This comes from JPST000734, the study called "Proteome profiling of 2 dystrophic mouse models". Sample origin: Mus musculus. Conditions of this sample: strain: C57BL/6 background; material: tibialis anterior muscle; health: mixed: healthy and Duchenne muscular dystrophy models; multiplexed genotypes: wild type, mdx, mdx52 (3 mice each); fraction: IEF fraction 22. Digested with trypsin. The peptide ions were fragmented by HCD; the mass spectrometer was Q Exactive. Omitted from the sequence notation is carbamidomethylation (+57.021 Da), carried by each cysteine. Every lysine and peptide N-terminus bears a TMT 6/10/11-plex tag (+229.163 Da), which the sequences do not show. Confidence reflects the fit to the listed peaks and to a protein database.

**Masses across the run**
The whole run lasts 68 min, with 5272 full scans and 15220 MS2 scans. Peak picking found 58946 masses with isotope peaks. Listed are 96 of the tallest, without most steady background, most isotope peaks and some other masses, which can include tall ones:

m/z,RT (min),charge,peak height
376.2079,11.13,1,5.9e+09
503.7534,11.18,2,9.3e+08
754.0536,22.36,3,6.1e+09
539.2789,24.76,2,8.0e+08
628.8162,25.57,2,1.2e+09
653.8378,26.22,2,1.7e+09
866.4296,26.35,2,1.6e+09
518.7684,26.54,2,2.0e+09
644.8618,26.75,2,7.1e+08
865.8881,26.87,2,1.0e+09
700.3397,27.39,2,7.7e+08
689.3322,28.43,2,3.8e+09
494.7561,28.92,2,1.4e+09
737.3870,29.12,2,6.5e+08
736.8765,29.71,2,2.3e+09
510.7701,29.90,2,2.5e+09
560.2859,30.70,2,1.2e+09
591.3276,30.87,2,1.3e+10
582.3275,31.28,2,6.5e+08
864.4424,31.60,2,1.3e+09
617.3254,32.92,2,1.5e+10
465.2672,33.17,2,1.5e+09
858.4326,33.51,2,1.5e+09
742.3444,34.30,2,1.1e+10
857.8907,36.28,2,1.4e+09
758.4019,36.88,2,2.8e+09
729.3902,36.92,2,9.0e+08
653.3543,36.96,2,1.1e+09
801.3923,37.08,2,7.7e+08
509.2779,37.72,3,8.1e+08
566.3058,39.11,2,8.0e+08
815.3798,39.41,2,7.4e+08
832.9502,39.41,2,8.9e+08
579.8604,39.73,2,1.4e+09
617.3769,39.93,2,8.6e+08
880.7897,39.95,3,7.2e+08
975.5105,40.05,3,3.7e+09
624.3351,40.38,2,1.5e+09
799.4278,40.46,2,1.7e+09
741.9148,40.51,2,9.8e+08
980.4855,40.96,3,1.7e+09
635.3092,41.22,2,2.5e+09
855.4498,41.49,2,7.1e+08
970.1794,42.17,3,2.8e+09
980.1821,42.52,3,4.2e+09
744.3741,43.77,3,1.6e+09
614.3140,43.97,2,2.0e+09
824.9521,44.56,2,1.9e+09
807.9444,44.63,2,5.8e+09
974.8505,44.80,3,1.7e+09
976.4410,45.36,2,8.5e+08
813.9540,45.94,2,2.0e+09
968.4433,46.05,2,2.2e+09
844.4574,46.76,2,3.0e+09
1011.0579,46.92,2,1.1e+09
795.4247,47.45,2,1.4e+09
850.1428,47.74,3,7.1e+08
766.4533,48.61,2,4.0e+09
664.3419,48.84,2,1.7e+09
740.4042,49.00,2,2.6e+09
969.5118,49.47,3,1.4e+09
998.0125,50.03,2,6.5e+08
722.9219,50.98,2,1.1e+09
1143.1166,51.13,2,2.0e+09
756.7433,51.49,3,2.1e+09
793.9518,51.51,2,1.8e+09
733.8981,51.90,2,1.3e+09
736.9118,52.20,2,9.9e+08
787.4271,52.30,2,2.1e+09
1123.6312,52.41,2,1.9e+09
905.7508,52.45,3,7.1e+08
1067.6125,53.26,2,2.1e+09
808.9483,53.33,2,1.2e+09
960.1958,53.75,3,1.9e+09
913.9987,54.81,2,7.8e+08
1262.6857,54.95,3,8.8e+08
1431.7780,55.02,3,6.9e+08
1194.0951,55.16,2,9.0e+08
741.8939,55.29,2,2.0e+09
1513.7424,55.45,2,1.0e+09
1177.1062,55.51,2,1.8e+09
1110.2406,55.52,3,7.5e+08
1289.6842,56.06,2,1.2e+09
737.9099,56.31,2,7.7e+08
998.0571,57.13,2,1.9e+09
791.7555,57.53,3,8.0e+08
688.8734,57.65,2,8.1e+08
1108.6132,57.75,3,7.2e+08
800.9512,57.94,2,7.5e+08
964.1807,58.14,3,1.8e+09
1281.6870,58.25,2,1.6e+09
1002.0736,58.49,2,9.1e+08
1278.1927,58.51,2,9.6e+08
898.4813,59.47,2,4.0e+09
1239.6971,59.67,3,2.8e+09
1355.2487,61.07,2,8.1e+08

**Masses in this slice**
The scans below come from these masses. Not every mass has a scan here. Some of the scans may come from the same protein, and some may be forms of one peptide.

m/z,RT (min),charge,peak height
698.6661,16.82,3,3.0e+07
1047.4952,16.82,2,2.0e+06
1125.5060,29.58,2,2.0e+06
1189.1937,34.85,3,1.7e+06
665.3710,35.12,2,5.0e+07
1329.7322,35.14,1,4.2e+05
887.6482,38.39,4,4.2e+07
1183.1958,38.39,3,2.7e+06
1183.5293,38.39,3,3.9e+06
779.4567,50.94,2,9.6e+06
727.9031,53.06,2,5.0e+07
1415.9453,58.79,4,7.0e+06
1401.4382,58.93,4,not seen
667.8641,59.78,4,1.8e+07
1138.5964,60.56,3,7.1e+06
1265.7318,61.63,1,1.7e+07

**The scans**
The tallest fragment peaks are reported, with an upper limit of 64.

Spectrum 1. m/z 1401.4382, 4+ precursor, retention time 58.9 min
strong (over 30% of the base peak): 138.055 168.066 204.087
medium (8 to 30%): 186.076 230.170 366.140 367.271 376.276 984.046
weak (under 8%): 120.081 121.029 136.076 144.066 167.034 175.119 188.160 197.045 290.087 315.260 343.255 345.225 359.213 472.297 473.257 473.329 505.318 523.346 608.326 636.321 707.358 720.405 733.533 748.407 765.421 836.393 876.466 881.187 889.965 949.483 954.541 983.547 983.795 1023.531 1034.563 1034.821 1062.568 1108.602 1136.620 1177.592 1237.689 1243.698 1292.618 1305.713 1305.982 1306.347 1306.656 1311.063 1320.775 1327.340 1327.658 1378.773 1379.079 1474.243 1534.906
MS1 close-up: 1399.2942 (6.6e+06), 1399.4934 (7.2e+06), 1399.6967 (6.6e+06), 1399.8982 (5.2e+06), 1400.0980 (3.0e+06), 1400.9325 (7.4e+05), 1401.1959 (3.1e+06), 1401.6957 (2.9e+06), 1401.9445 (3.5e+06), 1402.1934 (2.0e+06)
Interpreted peaks: nothing assigned
Call: unassigned

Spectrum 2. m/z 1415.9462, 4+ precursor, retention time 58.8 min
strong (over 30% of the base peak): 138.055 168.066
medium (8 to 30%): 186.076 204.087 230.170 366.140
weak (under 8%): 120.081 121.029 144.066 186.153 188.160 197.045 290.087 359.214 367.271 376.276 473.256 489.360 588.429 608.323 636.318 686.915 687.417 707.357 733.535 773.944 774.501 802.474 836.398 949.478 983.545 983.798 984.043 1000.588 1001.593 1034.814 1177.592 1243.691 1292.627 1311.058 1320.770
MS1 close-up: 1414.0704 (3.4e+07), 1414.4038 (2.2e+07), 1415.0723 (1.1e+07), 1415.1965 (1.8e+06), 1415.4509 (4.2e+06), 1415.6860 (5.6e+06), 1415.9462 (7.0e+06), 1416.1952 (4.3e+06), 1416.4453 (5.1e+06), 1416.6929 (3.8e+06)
Interpreted peaks: nothing assigned
Call: no reliable match

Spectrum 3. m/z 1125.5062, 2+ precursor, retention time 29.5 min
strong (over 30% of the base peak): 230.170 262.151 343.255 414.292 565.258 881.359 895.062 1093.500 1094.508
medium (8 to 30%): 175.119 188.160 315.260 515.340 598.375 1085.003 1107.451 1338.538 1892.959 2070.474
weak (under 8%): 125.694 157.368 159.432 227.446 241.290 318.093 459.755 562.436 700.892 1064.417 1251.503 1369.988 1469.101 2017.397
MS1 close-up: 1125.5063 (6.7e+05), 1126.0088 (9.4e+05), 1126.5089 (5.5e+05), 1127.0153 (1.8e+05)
Interpreted peaks: 175.119: y(1)+, 230.170: whole tag, 262.151: y(2)+, 315.260: a(1)+, 343.255: b(1)+, 414.292: b(2)+, 515.340: b(3)+, 565.258: y(5)+, 598.375: b(4)-CH4SO+, 881.359: y(9)+, 1093.500: parent-CH4SO++, 1107.451: y(11)+, 1251.503: y(13)+, 1338.538: y(14)+
Call: LATM(+15.99)YSSGSPEGGSDSSESR (99%)
From: E3 ubiquitin-protein ligase HECTD1 (Hectd1, Q69ZR2)

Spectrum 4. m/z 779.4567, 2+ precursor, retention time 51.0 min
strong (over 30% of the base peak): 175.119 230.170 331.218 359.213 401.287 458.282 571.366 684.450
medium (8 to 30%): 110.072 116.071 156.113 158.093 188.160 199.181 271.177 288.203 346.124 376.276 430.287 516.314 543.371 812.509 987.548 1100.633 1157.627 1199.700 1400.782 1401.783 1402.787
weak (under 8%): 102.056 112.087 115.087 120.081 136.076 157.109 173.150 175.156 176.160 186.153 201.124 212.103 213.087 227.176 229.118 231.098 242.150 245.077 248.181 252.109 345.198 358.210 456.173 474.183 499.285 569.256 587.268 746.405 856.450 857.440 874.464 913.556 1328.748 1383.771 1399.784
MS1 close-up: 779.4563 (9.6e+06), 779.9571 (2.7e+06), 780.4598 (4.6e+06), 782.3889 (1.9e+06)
Interpreted peaks: 102.056: imm. E, 112.087: imm. R-NH3, 157.109: y(1)-H2O+, 158.093: y(1)-NH3+, 175.119: y(1)+, 199.181: int. II-CO, 201.124: int. DI-CO, 213.087: int. TE-H2O, 227.176: int. II, 229.118: int. DI, 230.170: whole tag, 231.098: int. TE, 242.150: int. IQ, 245.077: int. ED, 271.177: y(2)-NH3+, 288.203: y(2)+, 331.218: a(1)+, 346.124: int. TED, 359.213: b(1)+, 401.287: y(3)+, 430.287: a(2)+, 458.282: b(2)+, 474.183: int. QTED, 499.285: y(4)-NH3+, 516.314: y(4)+, 543.371: a(3)+, 571.366: b(3)+, 684.450: b(4)+, 746.405: y(6)+, 812.509: b(5)+, 856.450: y(7)-H2O+, 857.440: y(7)-NH3+, 874.464: y(7)+, 913.556: b(6)+, 987.548: y(8)+, 1100.633: y(9)+, 1157.627: b(8)+, 1199.700: y(10)+
Call: EVIIQTEDIIR (99%)
From: Exocyst complex component 6 (Exoc6, Q8R313)

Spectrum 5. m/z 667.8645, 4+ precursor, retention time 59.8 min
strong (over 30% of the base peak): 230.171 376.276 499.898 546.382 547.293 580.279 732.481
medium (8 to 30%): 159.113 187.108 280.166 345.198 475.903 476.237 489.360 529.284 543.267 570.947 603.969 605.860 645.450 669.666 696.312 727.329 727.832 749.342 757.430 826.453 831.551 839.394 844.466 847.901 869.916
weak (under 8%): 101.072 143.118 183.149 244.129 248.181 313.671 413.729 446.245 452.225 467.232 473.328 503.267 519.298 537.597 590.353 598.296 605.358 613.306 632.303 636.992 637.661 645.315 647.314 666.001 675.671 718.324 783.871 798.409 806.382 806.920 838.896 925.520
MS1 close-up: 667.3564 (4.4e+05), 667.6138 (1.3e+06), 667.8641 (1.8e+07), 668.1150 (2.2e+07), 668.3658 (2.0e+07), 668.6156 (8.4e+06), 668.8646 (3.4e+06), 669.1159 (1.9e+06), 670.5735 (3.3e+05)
Interpreted peaks: 101.072: imm. Q, 159.113: int. SV-CO, 187.108: int. SV, 230.171: whole tag, 244.129: int. SVG, 345.198: b(1)+, 376.276: y(1)+, 446.245: b(2)+, 489.360: y(2)+, 519.298: a(3)+, 529.284: b(3)-H2O+, 546.382: y(3)+, 547.293: b(3)+, 645.450: y(4)+, 732.481: y(5)+, 757.430: b(5)+, 798.409: y(13)-NH3++, 806.920: y(13)++, 826.453: b(6)-H2O+, 831.551: y(6)+, 844.466: b(6)+, 925.520: b(7)-H2O+
Call: DTTPLSVLCGADIQVVSVGIK, carrying a calcium ion in place of two protons (+37.947 Da) at an undetermined site (90%)
From: Collagen alpha-1(VI) chain (Col6a1, Q04857)

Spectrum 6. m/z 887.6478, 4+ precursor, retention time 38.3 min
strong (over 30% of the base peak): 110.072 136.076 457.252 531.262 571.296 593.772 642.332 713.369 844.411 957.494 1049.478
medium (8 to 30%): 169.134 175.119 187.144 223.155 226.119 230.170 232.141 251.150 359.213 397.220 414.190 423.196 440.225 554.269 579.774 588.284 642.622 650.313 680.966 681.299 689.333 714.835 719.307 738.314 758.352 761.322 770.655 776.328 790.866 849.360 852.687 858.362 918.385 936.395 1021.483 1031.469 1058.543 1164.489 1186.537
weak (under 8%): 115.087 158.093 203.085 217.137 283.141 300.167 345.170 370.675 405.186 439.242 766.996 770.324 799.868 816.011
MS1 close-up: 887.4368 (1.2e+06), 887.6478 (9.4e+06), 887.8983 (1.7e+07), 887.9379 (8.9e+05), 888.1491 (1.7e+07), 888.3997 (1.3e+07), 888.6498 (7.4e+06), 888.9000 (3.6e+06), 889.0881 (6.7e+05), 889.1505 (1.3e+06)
Interpreted peaks: 110.072: imm. H, 136.076: imm. Y, 158.093: y(1)-NH3+, 175.119: y(1)+, 203.085: int. MA, 223.155: int. LH-CO, 226.119: int. PQ, 230.170: whole tag, 232.141: y(2)+, 251.150: int. LH, 283.141: int. ANP, 359.213: b(1)+, 439.242: y(4)-H2O+, 440.225: y(4)-NH3+, 457.252: y(4)+, 531.262: b(3)+, 554.269: y(5)-NH3+, 571.296: y(5)+, 588.284: b(4)+, 593.772: b(9)++, 642.332: y(6)+, 642.622: b(16)+++, 650.313: b(10)++, 680.966: b(17)+++, 681.299: b(17)+++ isotope, 689.333: b(5)+, 713.369: y(7)+, 714.835: b(11)++, 719.307: b(18)+++, 738.314: b(19)+++, 758.352: b(12)++, 776.328: b(20)+++, 799.868: b(13)-H2O++, 844.411: y(8)+, 849.360: b(6)+, 918.385: b(7)-H2O+, 936.395: b(7)+, 957.494: y(9)+, 1021.483: a(8)+, 1031.469: b(8)-H2O+, 1049.478: b(8)+, 1058.543: y(10)+, 1186.537: b(9)+
Call: EGDGTCSLHIESTHGDDDGNYTIMAANPQGR (99%)
From: Myopalladin (Mypn, Q5DTJ9)

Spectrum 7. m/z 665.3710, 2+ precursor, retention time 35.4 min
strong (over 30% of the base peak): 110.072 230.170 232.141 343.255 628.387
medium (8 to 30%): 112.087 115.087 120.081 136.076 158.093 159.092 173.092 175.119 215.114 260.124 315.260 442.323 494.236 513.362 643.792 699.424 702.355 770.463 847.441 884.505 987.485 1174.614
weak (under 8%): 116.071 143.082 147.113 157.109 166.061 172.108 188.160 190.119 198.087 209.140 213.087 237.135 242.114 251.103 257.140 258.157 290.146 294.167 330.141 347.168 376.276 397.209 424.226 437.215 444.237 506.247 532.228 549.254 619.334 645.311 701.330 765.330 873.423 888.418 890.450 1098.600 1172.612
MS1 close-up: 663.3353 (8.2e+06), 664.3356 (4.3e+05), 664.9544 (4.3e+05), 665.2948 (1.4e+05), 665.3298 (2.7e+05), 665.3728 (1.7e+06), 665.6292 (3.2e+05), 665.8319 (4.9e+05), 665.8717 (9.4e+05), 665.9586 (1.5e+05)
Interpreted peaks: 112.087: imm. R-NH3, 115.087: int. AA-CO, 143.082: int. AA, 157.109: y(1)-H2O+, 158.093: y(1)-NH3+, 175.119: y(1)+, 215.114: y(2)-NH3+, 230.170: whole tag, 232.141: y(2)+, 315.260: a(1)+, 330.141: y(3)-NH3+, 343.255: b(1)+, 347.168: y(3)+, 442.323: b(2)+, 513.362: b(3)+, 628.387: b(4)+, 699.424: b(5)+, 702.355: y(7)+, 770.463: b(6)+, 884.505: b(7)+, 888.418: y(9)+, 987.485: y(10)+, 1098.600: b(9)+
Call: IVADAANVDGR (99%)
From: von Willebrand factor A domain-containing protein 8 (Vwa8, Q8CC88)

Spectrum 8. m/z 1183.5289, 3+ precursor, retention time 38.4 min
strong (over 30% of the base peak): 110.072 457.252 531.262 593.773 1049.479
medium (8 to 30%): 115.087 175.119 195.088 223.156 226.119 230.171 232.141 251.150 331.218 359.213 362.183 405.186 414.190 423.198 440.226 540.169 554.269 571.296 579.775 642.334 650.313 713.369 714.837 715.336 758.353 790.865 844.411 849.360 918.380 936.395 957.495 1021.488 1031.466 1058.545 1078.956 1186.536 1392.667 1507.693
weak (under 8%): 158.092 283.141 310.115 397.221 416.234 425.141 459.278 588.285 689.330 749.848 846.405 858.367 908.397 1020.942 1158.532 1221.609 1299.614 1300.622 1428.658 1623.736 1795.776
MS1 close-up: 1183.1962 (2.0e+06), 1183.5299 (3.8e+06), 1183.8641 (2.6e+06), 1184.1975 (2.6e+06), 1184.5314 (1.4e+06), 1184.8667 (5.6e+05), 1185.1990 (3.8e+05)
Interpreted peaks: 110.072: imm. H, 158.092: y(1)-NH3+, 175.119: y(1)+, 195.088: int. HG, 223.156: int. LH-CO, 226.119: int. PQ, 230.171: whole tag, 232.141: y(2)+, 251.150: int. LH, 283.141: int. ANP, 310.115: int. HGD, 331.218: a(1)+, 359.213: b(1)+, 416.234: b(2)+, 425.141: int. HGDD, 440.226: y(4)-NH3+, 457.252: y(4)+, 531.262: b(3)+, 554.269: y(5)-NH3+, 571.296: y(5)+, 588.285: b(4)+, 593.773: b(9)++, 642.334: y(6)+, 650.313: b(10)++, 689.330: b(5)+, 713.369: y(7)+, 714.837: b(11)++, 715.336: b(11)++ isotope, 758.353: b(12)++, 844.411: y(8)+, 849.360: b(6)+, 908.397: a(7)+, 918.380: b(7)-H2O+, 936.395: b(7)+, 957.495: y(9)+, 1020.942: b(17)++, 1021.488: a(8)+, 1031.466: b(8)-H2O+, 1049.479: b(8)+, 1058.545: y(10)+, 1186.536: b(9)+, 1221.609: y(11)+, 1299.614: b(10)+, 1300.622: b(10)+ isotope, 1392.667: y(13)+, 1428.658: b(11)+, 1507.693: y(14)+
Call: EGDGTCSLHIESTHGDDDGNYTIMAANPQGR as its M+1 isotope (99%)
From: Myopalladin (Mypn, Q5DTJ9)

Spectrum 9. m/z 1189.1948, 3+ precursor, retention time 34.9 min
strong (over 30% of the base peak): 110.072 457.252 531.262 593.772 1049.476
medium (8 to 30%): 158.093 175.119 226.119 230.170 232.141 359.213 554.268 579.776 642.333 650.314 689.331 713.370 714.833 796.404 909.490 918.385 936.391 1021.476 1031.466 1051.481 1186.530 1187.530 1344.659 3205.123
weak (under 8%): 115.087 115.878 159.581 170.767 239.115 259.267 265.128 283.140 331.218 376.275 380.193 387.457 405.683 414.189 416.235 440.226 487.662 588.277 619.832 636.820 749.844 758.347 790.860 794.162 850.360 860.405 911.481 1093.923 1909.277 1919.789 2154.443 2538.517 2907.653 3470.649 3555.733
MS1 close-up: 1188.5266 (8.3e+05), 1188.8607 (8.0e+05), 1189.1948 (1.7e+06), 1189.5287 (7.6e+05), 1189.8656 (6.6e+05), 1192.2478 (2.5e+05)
Interpreted peaks: 110.072: imm. H, 158.093: y(1)-NH3+, 175.119: y(1)+, 226.119: int. PQ, 230.170: whole tag, 232.141: y(2)+, 239.115: int. TH, 283.140: int. ANP, 331.218: a(1)+, 359.213: b(1)+, 380.193: int. HIE, 416.235: b(2)+, 440.226: y(4)-NH3+, 457.252: y(4)+, 531.262: b(3)+, 554.268: y(5)-NH3+, 588.277: b(4)+, 593.772: b(9)++, 642.333: y(6)+, 650.314: b(10)++, 689.331: b(5)+, 713.370: y(7)+, 714.833: b(11)++, 758.347: b(12)++, 796.404: y(8)-CH4SO+, 860.405: y(8)+, 909.490: y(9)-CH4SO+, 918.385: b(7)-H2O+, 936.391: b(7)+, 1021.476: a(8)+, 1031.466: b(8)-H2O+, 1049.476: b(8)+, 1186.530: b(9)+, 1187.530: b(9)+ isotope, 1344.659: y(13)-CH4SO+
Call: EGDGTCSLHIESTHGDDDGNYTIM(+15.99)AANPQGR as its M+2 isotope (98%)
From: Myopalladin (Mypn, Q5DTJ9)

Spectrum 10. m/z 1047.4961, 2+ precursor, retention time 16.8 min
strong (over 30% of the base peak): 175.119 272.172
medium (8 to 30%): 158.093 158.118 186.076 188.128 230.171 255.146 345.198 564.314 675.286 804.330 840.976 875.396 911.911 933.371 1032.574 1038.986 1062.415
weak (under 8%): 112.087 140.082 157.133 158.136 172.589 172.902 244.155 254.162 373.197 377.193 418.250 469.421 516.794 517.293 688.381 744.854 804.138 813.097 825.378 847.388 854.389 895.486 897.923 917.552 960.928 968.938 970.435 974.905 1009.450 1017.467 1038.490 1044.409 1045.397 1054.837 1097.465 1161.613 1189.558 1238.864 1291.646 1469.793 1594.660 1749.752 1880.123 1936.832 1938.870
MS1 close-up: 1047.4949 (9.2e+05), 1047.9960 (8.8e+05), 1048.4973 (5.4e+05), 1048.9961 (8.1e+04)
Interpreted peaks: 112.087: imm. R-NH3, 158.093: y(1)-NH3+, 175.119: y(1)+, 230.171: whole tag, 254.162: y(2)-H2O+, 255.146: y(2)-NH3+, 272.172: y(2)+, 345.198: b(1)+, 418.250: a(2)+, 675.286: y(5)+, 688.381: int. TNKD, 804.330: y(6)+, 847.388: b(10)++, 875.396: y(12)++, 911.911: b(11)++, 917.552: b(4)+, 933.371: y(7)+, 1032.574: b(5)+, 1038.490: parent-H2O++, 1038.986: parent-NH3++, 1044.409: y(8)-H2O+, 1045.397: y(8)-NH3+, 1062.415: y(8)+, 1161.613: b(6)+
Call: DTNKDEEECNEPR (99%)
From: E3 ubiquitin-protein ligase HECTD1 (Hectd1, Q69ZR2)

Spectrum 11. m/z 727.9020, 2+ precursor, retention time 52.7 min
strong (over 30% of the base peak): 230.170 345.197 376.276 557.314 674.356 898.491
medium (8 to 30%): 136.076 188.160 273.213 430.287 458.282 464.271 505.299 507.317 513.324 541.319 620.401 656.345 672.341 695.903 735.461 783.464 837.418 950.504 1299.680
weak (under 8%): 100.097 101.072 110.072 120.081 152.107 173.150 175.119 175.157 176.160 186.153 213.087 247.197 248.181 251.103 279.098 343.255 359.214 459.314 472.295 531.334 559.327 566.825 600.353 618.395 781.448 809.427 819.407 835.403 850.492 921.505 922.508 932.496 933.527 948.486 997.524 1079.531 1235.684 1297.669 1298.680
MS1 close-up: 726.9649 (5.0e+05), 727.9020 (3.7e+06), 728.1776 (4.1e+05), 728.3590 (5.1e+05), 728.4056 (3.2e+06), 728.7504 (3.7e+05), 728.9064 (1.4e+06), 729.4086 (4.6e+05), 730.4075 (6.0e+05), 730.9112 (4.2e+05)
Interpreted peaks: 136.076: imm. Y, 230.170: whole tag, 345.197: b(1)+, 376.276: y(1)+, 430.287: a(2)+, 458.282: b(2)+, 507.317: y(2)+, 531.334: a(3)+, 541.319: b(3)-H2O+, 559.327: b(3)+, 948.486: b(6)+, 997.524: y(6)+, 1079.531: b(7)+
Call: DITYEPMK (95%)
From: BTB/POZ domain-containing protein KCTD19 (Kctd19, Q562E2)

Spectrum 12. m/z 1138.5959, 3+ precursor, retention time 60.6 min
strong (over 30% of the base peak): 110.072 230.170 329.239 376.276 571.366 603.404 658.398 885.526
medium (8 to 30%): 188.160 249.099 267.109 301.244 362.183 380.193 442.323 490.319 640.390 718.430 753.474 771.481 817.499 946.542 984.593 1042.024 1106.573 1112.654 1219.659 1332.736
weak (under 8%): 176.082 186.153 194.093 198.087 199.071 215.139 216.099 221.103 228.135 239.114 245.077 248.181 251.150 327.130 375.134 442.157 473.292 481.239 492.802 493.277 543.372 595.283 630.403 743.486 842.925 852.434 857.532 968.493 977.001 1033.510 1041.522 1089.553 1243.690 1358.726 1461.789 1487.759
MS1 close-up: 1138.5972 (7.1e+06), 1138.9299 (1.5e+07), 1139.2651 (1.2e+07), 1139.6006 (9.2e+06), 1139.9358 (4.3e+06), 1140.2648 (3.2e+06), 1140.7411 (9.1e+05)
Interpreted peaks: 110.072: imm. H, 198.087: int. NT-H2O, 215.139: int. TL, 216.099: int. NT, 228.135: int. IN, 230.170: whole tag, 239.114: int. HE-CO, 245.077: int. DE, 249.099: int. HE-H2O, 251.150: int. LH, 267.109: int. HE, 301.244: a(1)+, 329.239: b(1)+, 362.183: int. LHE-H2O, 375.134: int. QMD, 376.276: y(1)+, 380.193: int. LHE, 442.323: b(2)+, 473.292: y(2)-NH3+, 481.239: int. TLHE, 490.319: y(2)+, 493.277: int. LHEI, 543.372: a(3)+, 571.366: b(3)+, 603.404: y(3)+, 630.403: a(4)+, 640.390: b(4)-H2O+, 658.398: b(4)+, 718.430: y(4)+, 743.486: a(5)+, 753.474: b(5)-H2O+, 771.481: b(5)+, 817.499: y(5)+, 857.532: a(6)+, 885.526: b(6)+, 946.542: y(6)+, 968.493: b(15)-NH3++, 977.001: b(15)++, 984.593: b(7)+, 1041.522: b(16)++, 1042.024: b(16)++ isotope, 1089.553: y(7)-NH3+, 1106.573: y(7)+, 1112.654: b(8)+, 1219.659: y(8)+, 1243.690: b(9)+, 1332.736: y(9)+, 1358.726: b(10)+, 1461.789: y(10)+, 1487.759: b(11)+
Call: VLESINVQMDENTLHEILCEVDLNK (99%)
From: Glycerol-3-phosphate dehydrogenase, mitochondrial (Gpd2, Q64521)

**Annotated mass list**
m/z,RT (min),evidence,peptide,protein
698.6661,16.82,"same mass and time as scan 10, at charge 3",DTNKDEEECNEPR,Hectd1
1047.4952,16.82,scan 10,DTNKDEEECNEPR,Hectd1
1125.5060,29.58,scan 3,LATM(+15.99)YSSGSPEGGSDSSESR,Hectd1
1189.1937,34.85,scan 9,EGDGTCSLHIESTHGDDDGNYTIM(+15.99)AANPQGR as its M+2 isotope,Mypn
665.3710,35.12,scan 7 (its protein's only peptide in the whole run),IVADAANVDGR,Vwa8 (rests on one peptide)
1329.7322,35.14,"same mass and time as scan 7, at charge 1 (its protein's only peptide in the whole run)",IVADAANVDGR,Vwa8 (rests on one peptide)
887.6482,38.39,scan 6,EGDGTCSLHIESTHGDDDGNYTIMAANPQGR,Mypn
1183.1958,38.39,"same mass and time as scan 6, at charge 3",EGDGTCSLHIESTHGDDDGNYTIMAANPQGR,Mypn
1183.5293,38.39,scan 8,EGDGTCSLHIESTHGDDDGNYTIMAANPQGR as its M+1 isotope,Mypn
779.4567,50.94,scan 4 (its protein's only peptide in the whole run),EVIIQTEDIIR,Exoc6 (rests on one peptide)
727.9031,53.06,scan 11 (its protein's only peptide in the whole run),DITYEPMK,Kctd19 (rests on one peptide)
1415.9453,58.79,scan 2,unknown,-
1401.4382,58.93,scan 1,unknown,-
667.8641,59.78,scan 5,"DTTPLSVLCGADIQVVSVGIK plus a calcium ion in place of two protons (+37.947 Da), site not determined",Col6a1
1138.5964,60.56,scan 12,VLESINVQMDENTLHEILCEVDLNK,Gpd2
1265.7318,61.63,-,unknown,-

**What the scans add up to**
- Scans 3 and 10: 2 peptides of E3 ubiquitin-protein ligase HECTD1 (Hectd1, Q69ZR2). These scans cover residues 500-512 and 703-722 of its 2618 residues.